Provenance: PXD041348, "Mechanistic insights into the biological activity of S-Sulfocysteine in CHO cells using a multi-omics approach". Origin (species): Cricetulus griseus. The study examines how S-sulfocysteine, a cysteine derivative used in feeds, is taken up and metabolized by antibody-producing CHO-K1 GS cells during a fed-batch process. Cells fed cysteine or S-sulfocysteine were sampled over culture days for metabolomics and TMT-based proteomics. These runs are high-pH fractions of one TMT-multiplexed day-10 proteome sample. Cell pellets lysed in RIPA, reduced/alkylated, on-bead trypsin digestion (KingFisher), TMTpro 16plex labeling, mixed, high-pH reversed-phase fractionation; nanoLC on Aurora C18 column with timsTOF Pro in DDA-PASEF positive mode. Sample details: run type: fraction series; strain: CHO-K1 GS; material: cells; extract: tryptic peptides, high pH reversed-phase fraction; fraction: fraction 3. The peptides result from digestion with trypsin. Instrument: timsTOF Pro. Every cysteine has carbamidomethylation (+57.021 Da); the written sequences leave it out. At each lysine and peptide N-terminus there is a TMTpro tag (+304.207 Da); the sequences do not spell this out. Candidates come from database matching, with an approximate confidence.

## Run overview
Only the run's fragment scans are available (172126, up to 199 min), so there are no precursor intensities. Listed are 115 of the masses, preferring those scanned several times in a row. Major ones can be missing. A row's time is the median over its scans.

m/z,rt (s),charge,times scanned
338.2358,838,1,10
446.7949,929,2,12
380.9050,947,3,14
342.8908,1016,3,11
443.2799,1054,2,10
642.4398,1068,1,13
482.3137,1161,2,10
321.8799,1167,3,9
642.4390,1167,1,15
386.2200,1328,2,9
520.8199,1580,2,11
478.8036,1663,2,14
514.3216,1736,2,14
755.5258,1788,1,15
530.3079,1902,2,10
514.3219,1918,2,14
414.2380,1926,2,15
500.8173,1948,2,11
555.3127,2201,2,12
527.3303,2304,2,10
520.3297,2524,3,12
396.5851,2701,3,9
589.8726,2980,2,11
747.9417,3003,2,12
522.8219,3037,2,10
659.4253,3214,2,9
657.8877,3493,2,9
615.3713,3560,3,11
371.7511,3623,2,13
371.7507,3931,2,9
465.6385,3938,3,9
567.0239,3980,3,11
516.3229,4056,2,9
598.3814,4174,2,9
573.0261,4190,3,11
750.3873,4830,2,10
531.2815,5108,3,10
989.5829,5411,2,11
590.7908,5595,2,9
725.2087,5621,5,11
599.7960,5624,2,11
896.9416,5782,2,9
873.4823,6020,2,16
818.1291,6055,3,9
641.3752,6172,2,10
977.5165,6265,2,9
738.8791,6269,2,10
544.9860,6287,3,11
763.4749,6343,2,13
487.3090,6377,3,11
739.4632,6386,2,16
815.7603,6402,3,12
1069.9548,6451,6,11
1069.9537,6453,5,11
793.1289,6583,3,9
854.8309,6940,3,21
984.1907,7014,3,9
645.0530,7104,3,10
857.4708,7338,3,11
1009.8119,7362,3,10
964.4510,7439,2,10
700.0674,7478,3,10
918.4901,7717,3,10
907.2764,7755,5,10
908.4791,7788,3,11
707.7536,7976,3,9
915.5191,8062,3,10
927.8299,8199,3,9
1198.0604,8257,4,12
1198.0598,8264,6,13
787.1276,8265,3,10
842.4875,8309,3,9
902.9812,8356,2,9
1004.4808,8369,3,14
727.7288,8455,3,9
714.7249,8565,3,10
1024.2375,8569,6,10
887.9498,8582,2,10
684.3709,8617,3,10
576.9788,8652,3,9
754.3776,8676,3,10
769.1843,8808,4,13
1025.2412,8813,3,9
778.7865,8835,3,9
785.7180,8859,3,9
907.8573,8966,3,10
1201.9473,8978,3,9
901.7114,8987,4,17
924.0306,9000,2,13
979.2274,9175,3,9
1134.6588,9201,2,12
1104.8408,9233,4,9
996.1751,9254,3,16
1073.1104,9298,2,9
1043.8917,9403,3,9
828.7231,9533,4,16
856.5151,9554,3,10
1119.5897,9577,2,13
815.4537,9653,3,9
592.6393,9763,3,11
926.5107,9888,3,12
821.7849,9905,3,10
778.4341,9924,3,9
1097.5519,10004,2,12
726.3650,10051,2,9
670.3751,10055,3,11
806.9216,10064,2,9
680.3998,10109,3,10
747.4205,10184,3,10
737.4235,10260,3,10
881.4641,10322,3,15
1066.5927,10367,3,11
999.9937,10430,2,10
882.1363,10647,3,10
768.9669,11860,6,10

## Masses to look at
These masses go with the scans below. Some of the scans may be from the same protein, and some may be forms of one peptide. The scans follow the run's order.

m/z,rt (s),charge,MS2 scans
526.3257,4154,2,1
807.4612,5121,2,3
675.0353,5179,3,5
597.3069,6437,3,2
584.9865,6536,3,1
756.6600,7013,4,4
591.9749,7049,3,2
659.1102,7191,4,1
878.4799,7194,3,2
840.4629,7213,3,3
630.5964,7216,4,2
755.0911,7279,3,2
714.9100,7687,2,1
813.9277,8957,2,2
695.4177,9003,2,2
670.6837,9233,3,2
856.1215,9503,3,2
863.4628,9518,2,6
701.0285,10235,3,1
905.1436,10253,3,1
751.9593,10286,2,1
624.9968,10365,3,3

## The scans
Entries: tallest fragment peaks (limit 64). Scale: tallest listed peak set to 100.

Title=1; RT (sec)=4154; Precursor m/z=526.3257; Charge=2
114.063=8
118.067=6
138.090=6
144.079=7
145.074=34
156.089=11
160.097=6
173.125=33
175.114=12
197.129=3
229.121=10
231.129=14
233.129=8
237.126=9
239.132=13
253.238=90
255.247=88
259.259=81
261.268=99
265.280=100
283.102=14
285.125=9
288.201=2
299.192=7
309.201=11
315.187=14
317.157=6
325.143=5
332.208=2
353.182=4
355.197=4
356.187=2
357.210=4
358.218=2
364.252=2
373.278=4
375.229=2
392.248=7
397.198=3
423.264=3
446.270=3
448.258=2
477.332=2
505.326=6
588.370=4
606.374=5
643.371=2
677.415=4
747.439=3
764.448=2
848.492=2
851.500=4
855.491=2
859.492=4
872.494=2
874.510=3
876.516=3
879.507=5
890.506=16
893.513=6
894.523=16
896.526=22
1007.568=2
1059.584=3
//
Top candidate: SITASLR
Reliability: 0.90
Lower-ranked matches: none in contention
Fragment annotation: 392.248 [b1], 505.326 [b2], 606.374 [b3], 588.370 [b3-H2O], 677.415 [b4], 446.270 [y4], 764.448 [b5], 643.371 [y6-NH3], 288.201 [y2], 477.332 [a2], 364.252 [a1], 375.229 [y3]

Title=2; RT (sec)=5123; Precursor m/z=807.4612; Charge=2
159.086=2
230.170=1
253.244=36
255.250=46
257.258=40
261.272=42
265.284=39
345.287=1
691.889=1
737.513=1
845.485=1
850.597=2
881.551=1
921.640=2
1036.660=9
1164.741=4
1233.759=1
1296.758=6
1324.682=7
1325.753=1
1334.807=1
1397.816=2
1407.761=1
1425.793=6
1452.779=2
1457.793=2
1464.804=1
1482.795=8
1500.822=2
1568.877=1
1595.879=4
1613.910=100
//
Top candidate: KLADQCTGL
Reliability: 0.90
Lower-ranked matches: none in contention
Fragment annotation: 1613.910 [parent], 1036.660 [b4], 1425.793 [b7], 850.597 [b2], 921.640 [b3], 1464.804 [b8-H2O], 737.513 [b1]

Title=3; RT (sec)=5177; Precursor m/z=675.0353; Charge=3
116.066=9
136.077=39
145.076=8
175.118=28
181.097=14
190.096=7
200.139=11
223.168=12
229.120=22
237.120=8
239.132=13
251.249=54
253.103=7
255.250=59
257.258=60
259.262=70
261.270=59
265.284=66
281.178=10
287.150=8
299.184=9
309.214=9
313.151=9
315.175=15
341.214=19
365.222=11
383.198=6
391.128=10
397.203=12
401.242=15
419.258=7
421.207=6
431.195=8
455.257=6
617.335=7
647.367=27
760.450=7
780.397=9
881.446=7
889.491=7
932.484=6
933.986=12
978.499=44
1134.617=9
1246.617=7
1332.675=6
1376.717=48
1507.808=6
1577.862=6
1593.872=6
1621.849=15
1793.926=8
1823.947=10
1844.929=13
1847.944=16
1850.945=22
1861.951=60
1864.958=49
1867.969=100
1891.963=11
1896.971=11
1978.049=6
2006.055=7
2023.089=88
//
Top candidate: NLDIERPTYTNLNR
Reliability: 0.99
Lower-ranked matches: none in contention
Fragment annotation: 2023.089 [parent], 1376.717 [y11], 978.499 [y8], 136.077 [Y immonium], 175.118 [y1], 647.367 [b3], 1621.849 [b11], 780.397 [y6], 760.450 [b4], 617.335 [y5], 419.258 [b1], 881.446 [y7], 889.491 [b5], 1246.617 [y10-NH3], 1507.808 [b10]

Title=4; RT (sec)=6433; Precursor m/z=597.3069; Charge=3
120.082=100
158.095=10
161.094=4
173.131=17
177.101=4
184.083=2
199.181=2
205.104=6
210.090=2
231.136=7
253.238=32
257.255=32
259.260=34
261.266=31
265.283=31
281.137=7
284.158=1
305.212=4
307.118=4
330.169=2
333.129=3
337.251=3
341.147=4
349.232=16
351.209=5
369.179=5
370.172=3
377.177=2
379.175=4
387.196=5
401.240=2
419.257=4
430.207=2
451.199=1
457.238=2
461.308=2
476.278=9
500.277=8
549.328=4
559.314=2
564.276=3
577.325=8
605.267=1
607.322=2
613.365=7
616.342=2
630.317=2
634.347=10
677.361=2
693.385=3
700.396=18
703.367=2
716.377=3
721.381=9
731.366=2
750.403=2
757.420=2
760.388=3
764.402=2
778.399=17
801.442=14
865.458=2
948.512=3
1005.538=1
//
Top candidate: GGGTGSGFTSLLM(+15.99)ER
Reliability: 0.99
Lower-ranked matches: none in contention
Fragment annotation: 120.082 [F immonium], 700.396 [y6-CH4SO], 778.399 [b7], 801.442 [y7-CH4SO], 158.095 [y1-NH3], 634.347 [b5], 721.381 [b6], 476.278 [b3], 577.325 [b4], 613.365 [y5-CH4SO], 387.196 [y3-CH4SO], 419.257 [b2], 305.212 [intact tag], 549.328 [a4], 564.276 [y4], 760.388 [b7-H2O], 693.385 [a6], 948.512 [y8-CH4SO], 677.361 [y5], 559.314 [b4-H2O], 764.402 [y6], 865.458 [y7], 703.367 [b6-H2O], 401.240 [b2-H2O], 750.403 [a7], 616.342 [b5-H2O], 451.199 [y3], 1005.538 [y9-CH4SO]

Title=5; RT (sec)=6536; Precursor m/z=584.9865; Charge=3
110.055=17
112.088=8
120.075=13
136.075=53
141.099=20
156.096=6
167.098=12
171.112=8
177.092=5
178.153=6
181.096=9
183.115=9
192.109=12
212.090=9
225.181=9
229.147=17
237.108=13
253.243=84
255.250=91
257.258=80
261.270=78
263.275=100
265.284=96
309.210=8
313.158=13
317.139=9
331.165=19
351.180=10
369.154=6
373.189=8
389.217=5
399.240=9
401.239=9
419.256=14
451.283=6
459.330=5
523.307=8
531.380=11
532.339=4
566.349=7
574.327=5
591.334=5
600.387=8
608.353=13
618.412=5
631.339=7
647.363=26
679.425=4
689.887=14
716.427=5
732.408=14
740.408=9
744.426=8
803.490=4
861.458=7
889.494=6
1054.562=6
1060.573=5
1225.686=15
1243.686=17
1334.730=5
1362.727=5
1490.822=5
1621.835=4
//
Relative to scan 3, the neutral mass is about 270.15 Da lighter. The peaks in common include that scan's b1, b3, b5 and b11.
Top candidate: NLDIERPTYTNL
Reliability: 0.70
Lower-ranked matches: none in contention
Fragment annotation: 136.075 [Y immonium], 647.363 [b3], 1243.686 [b8], 1225.686 [b8-H2O], 419.256 [b1], 523.307 [b6(2+)], 112.088 [R-NH3 immonium], 889.494 [b5], 1621.835 [b11], 532.339 [b2]

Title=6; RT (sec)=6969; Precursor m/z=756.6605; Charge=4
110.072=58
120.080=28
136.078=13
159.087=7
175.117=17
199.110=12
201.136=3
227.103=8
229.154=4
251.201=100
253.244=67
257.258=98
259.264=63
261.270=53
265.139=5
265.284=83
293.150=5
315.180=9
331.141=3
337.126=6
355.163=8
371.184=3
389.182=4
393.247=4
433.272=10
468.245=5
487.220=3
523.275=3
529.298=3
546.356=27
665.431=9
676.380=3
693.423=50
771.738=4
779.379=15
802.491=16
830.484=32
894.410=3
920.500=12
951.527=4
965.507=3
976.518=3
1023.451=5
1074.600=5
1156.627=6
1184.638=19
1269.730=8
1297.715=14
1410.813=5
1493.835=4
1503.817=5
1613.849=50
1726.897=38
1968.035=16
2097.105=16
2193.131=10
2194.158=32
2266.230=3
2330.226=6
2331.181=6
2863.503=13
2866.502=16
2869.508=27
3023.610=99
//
Top candidate: QLFHPEQLITGKEDAANNYAR
Reliability: 0.99
Lower-ranked matches: none in contention
Fragment annotation: 3023.610 [parent], 110.072 [H immonium], 693.423 [b3], 1613.849 [y12], 1726.897 [y13], 830.484 [b4], 2194.158 [y17], 120.080 [F immonium], 546.356 [b2], 1184.638 [b7], 175.117 [y1], 802.491 [a4], 2097.105 [y16], 1968.035 [y15], 779.379 [y7], 1297.715 [b8], 136.078 [Y immonium], 920.500 [y14(2+)], 433.272 [b1], 665.431 [a3], 355.163 [internal PEQ], 1269.730 [a8], 2331.181 [y18], 468.245 [internal PEQL], 1410.813 [b9], 1023.451 [y9], 1493.835 [b10-H2O], 894.410 [y8]

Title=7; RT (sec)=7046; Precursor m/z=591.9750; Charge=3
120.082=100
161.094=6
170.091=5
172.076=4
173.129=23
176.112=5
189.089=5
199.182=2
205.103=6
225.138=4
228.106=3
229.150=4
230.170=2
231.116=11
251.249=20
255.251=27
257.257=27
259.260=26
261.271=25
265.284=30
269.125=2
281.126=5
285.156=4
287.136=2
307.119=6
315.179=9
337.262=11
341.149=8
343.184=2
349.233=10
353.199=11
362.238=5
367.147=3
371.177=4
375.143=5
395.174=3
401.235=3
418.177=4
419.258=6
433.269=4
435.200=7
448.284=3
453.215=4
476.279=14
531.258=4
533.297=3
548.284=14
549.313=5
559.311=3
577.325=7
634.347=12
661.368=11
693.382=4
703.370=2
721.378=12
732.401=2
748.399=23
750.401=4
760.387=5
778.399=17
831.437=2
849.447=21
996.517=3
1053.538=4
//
Compared with scan 4, the neutral mass is about 16.00 Da lighter. The peaks in common include scan 4's b2, b3, b4, b5, b6 and b7. Shifted by that mass: scan 4's y3 to 435.200, y4 to 548.284, y5 to 661.368, y6 to 748.399, y7 to 849.447.
Top candidate: GGGTGSGFTSLLMER
Reliability: 0.99
Lower-ranked matches: none in contention
Fragment annotation: 120.082 [F immonium], 748.399 [y6], 849.447 [y7], 778.399 [b7], 548.284 [y4], 476.279 [b3], 721.378 [b6], 634.347 [b5], 661.368 [y5], 577.325 [b4], 435.200 [y3], 419.258 [b2], 362.238 [b1], 760.387 [b7-H2O], 1053.538 [y9], 750.401 [a7], 531.258 [y4-NH3], 418.177 [y3-NH3], 693.382 [a6], 448.284 [a3], 559.311 [b4-H2O], 996.517 [y8], 703.370 [b6-H2O], 287.136 [y2-NH3], 831.437 [y7-H2O]

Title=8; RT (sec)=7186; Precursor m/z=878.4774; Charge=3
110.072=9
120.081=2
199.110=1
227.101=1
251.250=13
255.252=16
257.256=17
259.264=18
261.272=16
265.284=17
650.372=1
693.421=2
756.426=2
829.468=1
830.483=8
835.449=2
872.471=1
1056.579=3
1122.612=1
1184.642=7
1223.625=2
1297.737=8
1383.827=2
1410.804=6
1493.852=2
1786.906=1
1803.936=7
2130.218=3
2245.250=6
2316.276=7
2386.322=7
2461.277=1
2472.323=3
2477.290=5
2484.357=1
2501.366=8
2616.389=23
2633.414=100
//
Compared with scan 6, the neutral mass is about 390.20 Da lighter. Shared peaks include scan 6's b3, b4, b7, b8 and b9. Shifted by that mass: that scan's y12 to 1223.625 (y9 here), y17 to 1803.936 (y14 here).
Top candidate: QLFHPEQLITGKEDAANN
Reliability: 0.99
Lower-ranked matches: none in contention
Fragment annotation: 2633.414 [parent], 110.072 [H immonium], 830.483 [b4], 1297.737 [b8], 2501.366 [b17], 1184.642 [b7], 1803.936 [y14], 2316.276 [b15], 1410.804 [b9], 2245.250 [b14], 1056.579 [b6], 2130.218 [b13], 120.081 [F immonium], 693.421 [b3], 756.426 [b10(2+)], 1493.852 [b10-H2O], 1223.625 [y9], 872.471 [parent-H2O(3+)], 1786.906 [y14-NH3], 2484.357 [b17-NH3]

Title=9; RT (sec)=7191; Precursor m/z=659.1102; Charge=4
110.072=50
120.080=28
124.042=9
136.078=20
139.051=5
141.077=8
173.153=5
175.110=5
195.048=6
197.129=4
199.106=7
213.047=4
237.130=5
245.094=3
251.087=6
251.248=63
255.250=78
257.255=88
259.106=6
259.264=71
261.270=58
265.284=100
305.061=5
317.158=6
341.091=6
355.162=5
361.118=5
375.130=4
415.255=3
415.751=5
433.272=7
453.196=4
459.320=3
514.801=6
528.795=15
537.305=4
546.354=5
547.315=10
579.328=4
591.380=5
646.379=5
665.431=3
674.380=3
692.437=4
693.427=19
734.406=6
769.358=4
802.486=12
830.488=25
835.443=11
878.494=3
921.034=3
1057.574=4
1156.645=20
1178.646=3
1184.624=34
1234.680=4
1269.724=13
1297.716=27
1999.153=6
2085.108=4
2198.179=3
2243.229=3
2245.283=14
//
Same neutral mass as scan 8, at another charge and at about the same time. Shared peaks include that scan's b3, b4, b7, b8 and b14.
Top candidate: QLFHPEQLITGKEDAANN
Reliability: 0.70
Lower-ranked matches: none in contention
Fragment annotation: 110.072 [H immonium], 1184.624 [b7], 120.080 [F immonium], 1297.716 [b8], 830.488 [b4], 1156.645 [a7], 693.427 [b3], 528.795 [b6(2+)], 2245.283 [b14], 1269.724 [a8], 802.486 [a4], 433.272 [b1], 734.406 [internal GKED], 355.162 [internal PEQ], 546.354 [b2], 415.751 [b4(2+)], 591.380 [internal TGK], 665.431 [a3]

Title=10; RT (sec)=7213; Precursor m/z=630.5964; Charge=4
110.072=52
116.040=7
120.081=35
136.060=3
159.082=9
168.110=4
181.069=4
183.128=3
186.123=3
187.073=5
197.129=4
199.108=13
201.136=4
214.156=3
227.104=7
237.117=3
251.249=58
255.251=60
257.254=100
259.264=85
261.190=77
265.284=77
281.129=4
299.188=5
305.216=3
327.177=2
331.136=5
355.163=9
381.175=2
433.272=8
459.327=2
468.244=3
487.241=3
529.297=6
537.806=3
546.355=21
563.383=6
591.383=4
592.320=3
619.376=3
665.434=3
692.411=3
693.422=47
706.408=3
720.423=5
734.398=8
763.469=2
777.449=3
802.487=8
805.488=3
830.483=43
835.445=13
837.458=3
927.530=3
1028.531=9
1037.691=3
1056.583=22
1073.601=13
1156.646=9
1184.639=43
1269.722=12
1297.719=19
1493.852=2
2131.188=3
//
Compared with scan 8, the neutral mass is about 114.05 Da lighter. Shared peaks include scan 8's b3, b4, b6, b7 and b8.
Top candidate: QLFHPEQLITGKEDAAN
Reliability: 0.99
Lower-ranked matches: none in contention
Fragment annotation: 110.072 [H immonium], 693.422 [b3], 830.483 [b4], 1184.639 [b7], 120.081 [F immonium], 1056.583 [b6], 546.355 [b2], 1297.719 [b8], 1269.722 [a8], 1156.646 [a7], 355.163 [internal PEQ], 734.398 [internal GKED], 802.487 [a4], 433.272 [b1], 187.073 [y2-NH3], 720.423 [internal TGKE], 665.434 [a3], 468.244 [internal PEQL], 305.216 [intact tag], 619.376 [internal GKE], 927.530 [b5], 1493.852 [b10-H2O]

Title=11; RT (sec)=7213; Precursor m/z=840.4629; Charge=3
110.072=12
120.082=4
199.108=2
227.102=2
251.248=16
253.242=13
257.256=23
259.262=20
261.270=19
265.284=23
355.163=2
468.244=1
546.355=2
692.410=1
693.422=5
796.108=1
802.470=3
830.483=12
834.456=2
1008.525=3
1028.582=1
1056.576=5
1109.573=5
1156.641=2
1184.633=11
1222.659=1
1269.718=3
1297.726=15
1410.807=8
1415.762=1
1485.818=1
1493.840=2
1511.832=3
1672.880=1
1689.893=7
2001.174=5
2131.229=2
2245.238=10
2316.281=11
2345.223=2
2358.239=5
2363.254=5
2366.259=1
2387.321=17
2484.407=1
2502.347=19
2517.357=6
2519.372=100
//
The same neutral mass as scan 10, in a different charge state and at about the same time. Shared peaks include scan 10's b2, b3, b4, b6, b7 and b8.
Top candidate: QLFHPEQLITGKEDAAN
Reliability: 0.99
Lower-ranked matches: none in contention
Fragment annotation: 2519.372 [parent], 2387.321 [b16], 1297.726 [b8], 110.072 [H immonium], 830.483 [b4], 2316.281 [b15], 1184.633 [b7], 2245.238 [b14], 1410.807 [b9], 1689.893 [y13], 1109.573 [y8], 2001.174 [b12], 693.422 [b3], 1056.576 [b6], 120.082 [F immonium], 1008.525 [y7], 1269.718 [a8], 1493.840 [b10-H2O], 1156.641 [a7], 834.456 [parent-H2O(3+)], 355.163 [internal PEQ], 546.355 [b2], 1222.659 [y9], 1672.880 [y13-NH3], 1028.582 [a6], 468.244 [internal PEQL]

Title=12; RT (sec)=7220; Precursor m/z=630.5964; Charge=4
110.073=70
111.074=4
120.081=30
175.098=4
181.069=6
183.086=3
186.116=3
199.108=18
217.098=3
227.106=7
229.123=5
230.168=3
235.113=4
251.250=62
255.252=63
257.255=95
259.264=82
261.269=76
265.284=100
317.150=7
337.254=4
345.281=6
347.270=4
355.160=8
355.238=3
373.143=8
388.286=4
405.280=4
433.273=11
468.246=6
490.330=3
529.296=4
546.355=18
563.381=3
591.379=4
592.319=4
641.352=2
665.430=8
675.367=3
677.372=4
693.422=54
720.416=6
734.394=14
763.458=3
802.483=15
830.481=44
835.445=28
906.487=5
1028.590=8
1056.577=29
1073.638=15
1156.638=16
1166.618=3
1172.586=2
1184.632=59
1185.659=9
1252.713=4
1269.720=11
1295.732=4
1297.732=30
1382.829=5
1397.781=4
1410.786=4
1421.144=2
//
Same precursor as scan 10 and at about the same time. Shared peaks include scan 10's b1, b2, b3, b4, b6 and b7.
Top candidate: QLFHPEQLITGKEDAAN
Reliability: 0.99
Lower-ranked matches: none in contention
Fragment annotation: 110.073 [H immonium], 1184.632 [b7], 693.422 [b3], 830.481 [b4], 120.081 [F immonium], 1056.577 [b6], 546.355 [b2], 1156.638 [a7], 802.483 [a4], 734.394 [internal GKED], 433.273 [b1], 665.430 [a3], 355.160 [internal PEQ], 720.416 [internal TGKE], 468.246 [internal PEQL], 677.372 [internal KED], 591.379 [internal TGK], 405.280 [a1], 1166.618 [b7-H2O]

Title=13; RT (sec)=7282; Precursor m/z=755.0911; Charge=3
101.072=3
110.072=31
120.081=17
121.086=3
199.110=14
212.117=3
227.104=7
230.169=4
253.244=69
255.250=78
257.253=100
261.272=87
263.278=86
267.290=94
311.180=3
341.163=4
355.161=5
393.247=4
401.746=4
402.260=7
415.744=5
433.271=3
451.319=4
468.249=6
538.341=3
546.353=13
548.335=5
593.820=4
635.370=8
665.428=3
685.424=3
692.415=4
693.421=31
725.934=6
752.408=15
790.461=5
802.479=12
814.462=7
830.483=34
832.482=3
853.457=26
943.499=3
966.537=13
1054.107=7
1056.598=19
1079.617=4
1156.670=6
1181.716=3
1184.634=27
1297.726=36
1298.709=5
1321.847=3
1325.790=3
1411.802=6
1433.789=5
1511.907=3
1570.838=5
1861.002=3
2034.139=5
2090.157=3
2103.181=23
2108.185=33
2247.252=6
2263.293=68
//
Against scan 10, the neutral mass is about 256.11 Da lighter. Recurring here: scan 10's b1, b2, b3, b4, b7 and b8.
Top candidate: QLFHPEQLITGKED
Reliability: 0.99
Lower-ranked matches: none in contention
Fragment annotation: 1297.726 [b8], 830.483 [b4], 693.421 [b3], 110.072 [H immonium], 1184.634 [b7], 853.457 [y5], 120.081 [F immonium], 752.408 [y4], 546.353 [b2], 966.537 [y6], 1433.789 [y10], 355.161 [internal PEQ], 415.744 [b4(2+)], 1570.838 [y11], 1079.617 [y7], 433.271 [b1], 121.086 [F immonium iso1], 665.428 [a3], 101.072 [Q immonium]

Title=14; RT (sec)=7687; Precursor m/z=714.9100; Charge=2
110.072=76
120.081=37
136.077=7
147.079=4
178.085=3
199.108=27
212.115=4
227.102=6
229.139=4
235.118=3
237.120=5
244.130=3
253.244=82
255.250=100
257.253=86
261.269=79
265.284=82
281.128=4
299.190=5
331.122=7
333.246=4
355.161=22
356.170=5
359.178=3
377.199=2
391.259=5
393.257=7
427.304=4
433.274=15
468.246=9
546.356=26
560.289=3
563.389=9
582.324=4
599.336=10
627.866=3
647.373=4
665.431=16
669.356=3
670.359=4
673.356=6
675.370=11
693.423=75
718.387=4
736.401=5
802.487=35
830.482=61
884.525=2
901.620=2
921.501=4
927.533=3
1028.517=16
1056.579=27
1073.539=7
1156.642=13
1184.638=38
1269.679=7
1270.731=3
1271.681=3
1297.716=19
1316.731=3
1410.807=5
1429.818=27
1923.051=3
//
Against scan 13, the neutral mass is about 834.45 Da lighter. Recurring here: that scan's b1, b2, b3, b4, b7 and b8. Shifted by that mass: scan 13's y10 to 599.336 (y5 here), y11 to 736.401 (y6 here).
Top candidate: QLFHPEQLI
Reliability: 0.99
Lower-ranked matches: none in contention
Fragment annotation: 110.072 [H immonium], 693.423 [b3], 830.482 [b4], 1184.638 [b7], 120.081 [F immonium], 802.487 [a4], 1056.579 [b6], 546.356 [b2], 355.161 [internal PEQ], 1297.716 [b8], 665.431 [a3], 433.274 [b1], 1156.642 [a7], 599.336 [y5], 468.246 [internal PEQL], 736.401 [y6], 718.387 [y6-H2O], 927.533 [b5]

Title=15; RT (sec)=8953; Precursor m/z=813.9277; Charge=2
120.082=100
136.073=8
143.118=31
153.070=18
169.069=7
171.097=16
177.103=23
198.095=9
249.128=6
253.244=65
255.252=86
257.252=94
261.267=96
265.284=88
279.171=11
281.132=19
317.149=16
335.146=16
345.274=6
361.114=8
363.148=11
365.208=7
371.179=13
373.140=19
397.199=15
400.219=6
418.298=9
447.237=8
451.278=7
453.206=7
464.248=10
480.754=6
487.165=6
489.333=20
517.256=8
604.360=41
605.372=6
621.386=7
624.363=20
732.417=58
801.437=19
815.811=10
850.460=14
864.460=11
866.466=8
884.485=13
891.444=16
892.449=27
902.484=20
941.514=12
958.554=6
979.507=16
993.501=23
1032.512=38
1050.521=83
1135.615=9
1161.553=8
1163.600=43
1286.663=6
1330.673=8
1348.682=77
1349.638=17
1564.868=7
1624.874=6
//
Top candidate: LADQCTGLQGFL
Reliability: 0.99
Lower-ranked matches: none in contention
Fragment annotation: 120.082 [F immonium], 1050.521 [b7], 1348.682 [b10], 732.417 [b4], 1163.600 [b8], 604.360 [b3], 1032.512 [b7-H2O], 892.449 [b5], 993.501 [b6], 489.333 [b2], 279.171 [y2], 864.460 [a5], 464.248 [y4], 418.298 [b1], 1330.673 [b10-H2O], 400.219 [internal TGLQ]

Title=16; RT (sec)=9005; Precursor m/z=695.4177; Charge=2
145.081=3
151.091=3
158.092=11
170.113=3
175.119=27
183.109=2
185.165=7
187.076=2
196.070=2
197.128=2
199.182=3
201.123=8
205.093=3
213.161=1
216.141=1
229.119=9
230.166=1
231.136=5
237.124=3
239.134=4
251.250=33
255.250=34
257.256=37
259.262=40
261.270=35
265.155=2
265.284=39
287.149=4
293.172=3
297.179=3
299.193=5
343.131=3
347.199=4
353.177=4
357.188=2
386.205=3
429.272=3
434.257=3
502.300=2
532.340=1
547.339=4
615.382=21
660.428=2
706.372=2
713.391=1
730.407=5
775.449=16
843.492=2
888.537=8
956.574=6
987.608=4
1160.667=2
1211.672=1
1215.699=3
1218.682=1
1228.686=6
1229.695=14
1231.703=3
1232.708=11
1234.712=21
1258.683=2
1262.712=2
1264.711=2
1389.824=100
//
Top candidate: EIIDLVLDR
Reliability: 0.99
Lower-ranked matches: none in contention
Fragment annotation: 1389.824 [parent], 175.119 [y1], 615.382 [y5], 775.449 [b4], 158.092 [y1-NH3], 888.537 [b5], 956.574 [y8], 730.407 [y6], 299.193 [y5-H2O(2+)], 987.608 [b6], 547.339 [b2], 434.257 [b1], 386.205 [y3-NH3], 1215.699 [b8], 357.188 [y6-NH3(2+)], 843.492 [y7], 502.300 [y4], 660.428 [b3], 713.391 [y6-NH3]

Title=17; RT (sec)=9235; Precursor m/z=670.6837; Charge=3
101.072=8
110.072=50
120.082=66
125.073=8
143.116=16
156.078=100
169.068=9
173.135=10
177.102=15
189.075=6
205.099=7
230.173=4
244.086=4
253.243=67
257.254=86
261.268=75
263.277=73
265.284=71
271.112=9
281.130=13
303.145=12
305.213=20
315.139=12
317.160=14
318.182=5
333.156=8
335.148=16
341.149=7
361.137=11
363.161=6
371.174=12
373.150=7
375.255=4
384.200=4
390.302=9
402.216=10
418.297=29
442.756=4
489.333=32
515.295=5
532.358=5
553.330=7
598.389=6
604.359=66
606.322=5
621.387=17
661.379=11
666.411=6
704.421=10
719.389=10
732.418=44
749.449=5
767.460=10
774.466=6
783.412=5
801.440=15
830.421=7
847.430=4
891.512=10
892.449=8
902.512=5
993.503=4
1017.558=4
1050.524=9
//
Against scan 15, the neutral mass is about 383.19 Da heavier. Shared peaks include scan 15's b1, b2, b3, b4, b5, b6 and b7. Moved by the same mass: that scan's y4 to 847.430 (y7 here).
Top candidate: LADQCTGLQGFLVFH
Reliability: 0.99
Lower-ranked matches: none in contention
Fragment annotation: 156.078 [y1], 120.082 [F immonium], 604.359 [b3], 110.072 [H immonium], 732.418 [b4], 489.333 [b2], 418.297 [b1], 305.213 [intact tag], 303.145 [y2], 402.216 [y3], 719.389 [y6], 704.421 [a4], 1050.524 [b7], 390.302 [a1], 101.072 [Q immonium], 333.156 [internal QGF], 892.449 [b5], 830.421 [y7-NH3], 515.295 [y4], 318.182 [internal GFL], 847.430 [y7], 1017.558 [y9], 993.503 [b6], 384.200 [y3-H2O]

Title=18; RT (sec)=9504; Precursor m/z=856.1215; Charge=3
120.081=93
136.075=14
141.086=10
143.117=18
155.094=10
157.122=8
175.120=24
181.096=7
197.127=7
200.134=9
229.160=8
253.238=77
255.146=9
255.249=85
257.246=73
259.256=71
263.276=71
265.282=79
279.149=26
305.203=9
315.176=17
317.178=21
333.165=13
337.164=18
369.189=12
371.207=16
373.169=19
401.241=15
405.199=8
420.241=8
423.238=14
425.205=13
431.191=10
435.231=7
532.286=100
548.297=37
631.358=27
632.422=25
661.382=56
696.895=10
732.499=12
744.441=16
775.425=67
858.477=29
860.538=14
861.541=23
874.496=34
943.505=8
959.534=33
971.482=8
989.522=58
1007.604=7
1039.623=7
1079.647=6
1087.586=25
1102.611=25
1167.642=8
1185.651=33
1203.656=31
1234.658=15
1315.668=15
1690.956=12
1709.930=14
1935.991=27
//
Top candidate: DGALNVDLTEFQTNLVPYPR
Reliability: 0.99
Lower-ranked matches: none in contention
Fragment annotation: 532.286 [y4], 120.081 [F immonium], 775.425 [b5], 989.522 [b7], 661.382 [b4], 548.297 [b3], 874.496 [b6], 959.534 [y8], 1185.651 [b9-H2O], 1203.656 [b9], 858.477 [y7], 1935.991 [b15], 631.358 [y5], 1102.611 [b8], 1087.586 [y9], 175.120 [y1], 744.441 [y6], 1315.668 [b10-NH3], 1234.658 [y10], 136.075 [Y immonium], 255.146 [y2-NH3], 420.241 [b1], 435.231 [y3], 197.127 [internal VP]

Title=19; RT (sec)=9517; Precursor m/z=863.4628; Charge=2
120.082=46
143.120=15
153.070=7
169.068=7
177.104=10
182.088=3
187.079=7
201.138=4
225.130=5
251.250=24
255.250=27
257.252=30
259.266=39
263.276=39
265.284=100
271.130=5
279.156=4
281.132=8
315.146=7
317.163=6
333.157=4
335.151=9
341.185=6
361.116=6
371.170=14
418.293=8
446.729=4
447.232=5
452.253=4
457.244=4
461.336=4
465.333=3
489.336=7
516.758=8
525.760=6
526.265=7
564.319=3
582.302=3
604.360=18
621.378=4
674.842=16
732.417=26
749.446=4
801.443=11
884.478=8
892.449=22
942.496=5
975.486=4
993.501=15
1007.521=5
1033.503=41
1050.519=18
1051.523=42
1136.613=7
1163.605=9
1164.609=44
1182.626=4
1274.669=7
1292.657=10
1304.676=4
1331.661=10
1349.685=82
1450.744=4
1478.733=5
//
Relative to scan 15, this peptide measures about 99.07 Da heavier. The peaks in common include scan 15's b1, b2, b3, b4, b5, b6, b7 and b8.
Top candidate: LADQCTGLQGFLV
Reliability: 0.99
Lower-ranked matches: none in contention
Fragment annotation: 120.082 [F immonium], 1033.503 [b7-NH3], 732.417 [b4], 892.449 [b5], 1050.519 [b7], 604.360 [b3], 993.501 [b6], 1331.661 [b10-NH3], 1163.605 [b8], 418.293 [b1], 489.336 [b2], 1478.733 [b11-NH3], 333.157 [internal QGF], 461.336 [a2], 975.486 [b6-H2O]

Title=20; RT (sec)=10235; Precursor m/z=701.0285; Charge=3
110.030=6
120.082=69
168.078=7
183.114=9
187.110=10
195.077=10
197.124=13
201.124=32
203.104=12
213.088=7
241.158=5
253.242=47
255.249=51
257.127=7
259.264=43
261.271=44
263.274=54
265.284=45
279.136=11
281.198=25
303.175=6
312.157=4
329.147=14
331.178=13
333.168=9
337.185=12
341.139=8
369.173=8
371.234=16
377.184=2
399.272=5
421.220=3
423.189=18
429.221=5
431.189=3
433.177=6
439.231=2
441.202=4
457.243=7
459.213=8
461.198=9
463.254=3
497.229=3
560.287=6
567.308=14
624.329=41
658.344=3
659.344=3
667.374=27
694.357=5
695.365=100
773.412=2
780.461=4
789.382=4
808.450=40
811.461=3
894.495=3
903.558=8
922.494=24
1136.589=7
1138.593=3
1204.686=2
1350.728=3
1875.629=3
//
Top candidate: FDGALNVDLTEFQTNL
Reliability: 0.80
Lower-ranked matches: none in contention
Fragment annotation: 695.365 [b4], 120.082 [F immonium], 624.329 [b3], 808.450 [b5], 667.374 [a4], 922.494 [b6], 567.308 [b2], 329.147 [internal NVD], 1136.589 [b8], 457.243 [y4-H2O], 894.495 [a6], 1350.728 [b10], 377.184 [internal FQT]

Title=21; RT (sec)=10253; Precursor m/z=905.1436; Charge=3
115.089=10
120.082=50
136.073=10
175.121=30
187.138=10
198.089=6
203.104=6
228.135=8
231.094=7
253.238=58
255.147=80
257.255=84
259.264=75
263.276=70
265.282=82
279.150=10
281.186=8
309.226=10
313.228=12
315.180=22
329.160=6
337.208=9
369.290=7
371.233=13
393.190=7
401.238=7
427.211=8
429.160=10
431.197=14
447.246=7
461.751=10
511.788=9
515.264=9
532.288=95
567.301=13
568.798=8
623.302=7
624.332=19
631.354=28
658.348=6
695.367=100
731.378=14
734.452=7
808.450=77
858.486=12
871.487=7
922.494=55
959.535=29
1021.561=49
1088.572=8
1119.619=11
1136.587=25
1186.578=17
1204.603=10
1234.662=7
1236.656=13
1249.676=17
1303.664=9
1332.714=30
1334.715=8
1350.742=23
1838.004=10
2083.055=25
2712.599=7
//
Against scan 18, this peptide measures about 147.07 Da heavier. Recurring here: scan 18's y1, y4, y5, y7, y8 and y10. Shifted by that mass: scan 18's b1 to 567.301 (b2 here), b3 to 695.367 (b4 here), b4 to 808.450 (b5 here), b5 to 922.494 (b6 here), b6 to 1021.561 (b7 here).
Top candidate: FDGALNVDLTEFQTNLVPYPR
Reliability: 0.99
Lower-ranked matches: none in contention
Fragment annotation: 695.367 [b4], 532.288 [y4], 255.147 [y2-NH3], 808.450 [b5], 922.494 [b6], 120.082 [F immonium], 1021.561 [b7], 1332.714 [b10-H2O], 175.121 [y1], 959.535 [y8], 631.354 [y5], 1136.587 [b8], 2083.055 [b16], 1350.742 [b10], 624.332 [b3], 1249.676 [b9], 567.301 [b2], 858.486 [y7], 136.073 [Y immonium], 515.264 [y4-NH3], 228.135 [internal LN], 1234.662 [y10]

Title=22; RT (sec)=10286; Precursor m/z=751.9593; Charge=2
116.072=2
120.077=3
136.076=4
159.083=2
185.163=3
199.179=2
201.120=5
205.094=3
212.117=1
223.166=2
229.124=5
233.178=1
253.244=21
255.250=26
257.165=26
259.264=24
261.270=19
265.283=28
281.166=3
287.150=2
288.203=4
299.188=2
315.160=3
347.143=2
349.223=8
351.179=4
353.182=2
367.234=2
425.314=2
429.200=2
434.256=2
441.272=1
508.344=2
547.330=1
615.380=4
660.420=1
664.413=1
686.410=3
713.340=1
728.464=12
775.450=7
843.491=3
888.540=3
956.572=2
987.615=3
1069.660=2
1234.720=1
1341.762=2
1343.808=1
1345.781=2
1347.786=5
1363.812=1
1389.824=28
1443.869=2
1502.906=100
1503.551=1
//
Relative to scan 16, the neutral mass is about 113.08 Da heavier. Shared peaks include that scan's b1, b3, b4 and b5. Moved by the same mass: scan 16's y1 to 288.203 (y2 here), y4 to 615.380 (y5 here), y5 to 728.464 (y6 here), y6 to 843.491 (y7 here), y7 to 956.572 (y8 here).
Top candidate: EIIDLVLDRI
Reliability: 0.90
Lower-ranked matches: none in contention
Fragment annotation: 1502.906 [parent], 728.464 [y6], 775.450 [b4], 288.203 [y2], 615.380 [y5], 843.491 [y7], 888.540 [b5], 686.410 [b9(2+)], 956.572 [y8], 434.256 [b1], 299.188 [y5-H2O(2+)], 1069.660 [y9], 660.420 [b3]

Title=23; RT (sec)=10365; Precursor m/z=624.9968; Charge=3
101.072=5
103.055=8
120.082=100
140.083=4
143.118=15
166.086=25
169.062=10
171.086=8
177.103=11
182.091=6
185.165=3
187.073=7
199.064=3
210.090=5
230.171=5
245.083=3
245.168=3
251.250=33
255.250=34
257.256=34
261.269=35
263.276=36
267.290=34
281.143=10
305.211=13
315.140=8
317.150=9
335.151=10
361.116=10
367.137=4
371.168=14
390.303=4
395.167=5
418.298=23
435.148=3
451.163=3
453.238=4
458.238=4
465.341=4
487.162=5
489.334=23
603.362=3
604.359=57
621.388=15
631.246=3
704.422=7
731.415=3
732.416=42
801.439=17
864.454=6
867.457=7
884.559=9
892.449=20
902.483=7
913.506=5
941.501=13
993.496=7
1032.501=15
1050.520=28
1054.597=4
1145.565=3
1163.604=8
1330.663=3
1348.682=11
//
Against scan 17, this peptide measures about 137.06 Da lighter. Shared peaks include scan 17's b1, b2, b3, b4, b5, b6 and b7. Moved by the same mass: that scan's y2 to 166.086 (y1 here).
Top candidate: LADQCTGLQGFLVF
Reliability: 0.99
Lower-ranked matches: none in contention
Fragment annotation: 120.082 [F immonium], 604.359 [b3], 732.416 [b4], 1050.520 [b7], 166.086 [y1], 418.298 [b1], 489.334 [b2], 892.449 [b5], 1032.501 [b7-H2O], 305.211 [intact tag], 1348.682 [b10], 1163.604 [b8], 704.422 [a4], 993.496 [b6], 864.454 [a5], 101.072 [Q immonium], 390.303 [a1], 1330.663 [b10-H2O]

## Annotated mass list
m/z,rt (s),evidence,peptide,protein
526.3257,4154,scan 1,SITASLR,TUBA1A (or a close relative)
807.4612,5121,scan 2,KLADQCTGL,TUBA1A (or a close relative)
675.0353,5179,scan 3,NLDIERPTYTNLNR,TUBA1A (or a close relative)
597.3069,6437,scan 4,GGGTGSGFTSLLM(+15.99)ER,TUBA1A (or a close relative)
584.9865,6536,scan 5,NLDIERPTYTNL (uncertain),"TUBA1A (or a close relative), if the peptide is right"
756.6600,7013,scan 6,QLFHPEQLITGKEDAANNYAR,TUBA1A (or a close relative)
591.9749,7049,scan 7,GGGTGSGFTSLLMER,TUBA1A (or a close relative)
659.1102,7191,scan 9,QLFHPEQLITGKEDAANN (uncertain),"TUBA1A (or a close relative), if the peptide is right"
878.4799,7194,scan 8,QLFHPEQLITGKEDAANN,TUBA1A (or a close relative)
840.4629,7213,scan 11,QLFHPEQLITGKEDAAN,TUBA1A (or a close relative)
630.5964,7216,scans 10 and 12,QLFHPEQLITGKEDAAN,TUBA1A (or a close relative)
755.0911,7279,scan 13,QLFHPEQLITGKED,TUBA1A (or a close relative)
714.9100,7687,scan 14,QLFHPEQLI,TUBA1A (or a close relative)
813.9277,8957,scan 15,LADQCTGLQGFL,TUBA1A (or a close relative)
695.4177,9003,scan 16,EIIDLVLDR,TUBA1A (or a close relative)
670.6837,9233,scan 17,LADQCTGLQGFLVFH,TUBA1A (or a close relative)
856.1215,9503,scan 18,DGALNVDLTEFQTNLVPYPR,TUBA1A (or a close relative)
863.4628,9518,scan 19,LADQCTGLQGFLV,TUBA1A (or a close relative)
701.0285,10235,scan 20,FDGALNVDLTEFQTNL (uncertain),"TUBA1A (or a close relative), if the peptide is right"
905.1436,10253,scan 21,FDGALNVDLTEFQTNLVPYPR,TUBA1A (or a close relative)
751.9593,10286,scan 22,EIIDLVLDRI,TUBA1A (or a close relative)
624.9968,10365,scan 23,LADQCTGLQGFLVF,TUBA1A (or a close relative)

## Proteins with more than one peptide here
- Scans 1, 2, 3, 4, 6, 7, 8, 10, 11, 12, 13, 14, 15, 16, 17, 18, 19, 21, 22 and 23: 17 peptides of Tubulin alpha-1A chain (TUBA1A, P68362). These scans cover residues 85-105, 113-122, 124-139, 142-156, 216-229 and 237-264 of its 451 residues. Each could also come from a close relative. Scans 5, 9 and 20 may belong here too.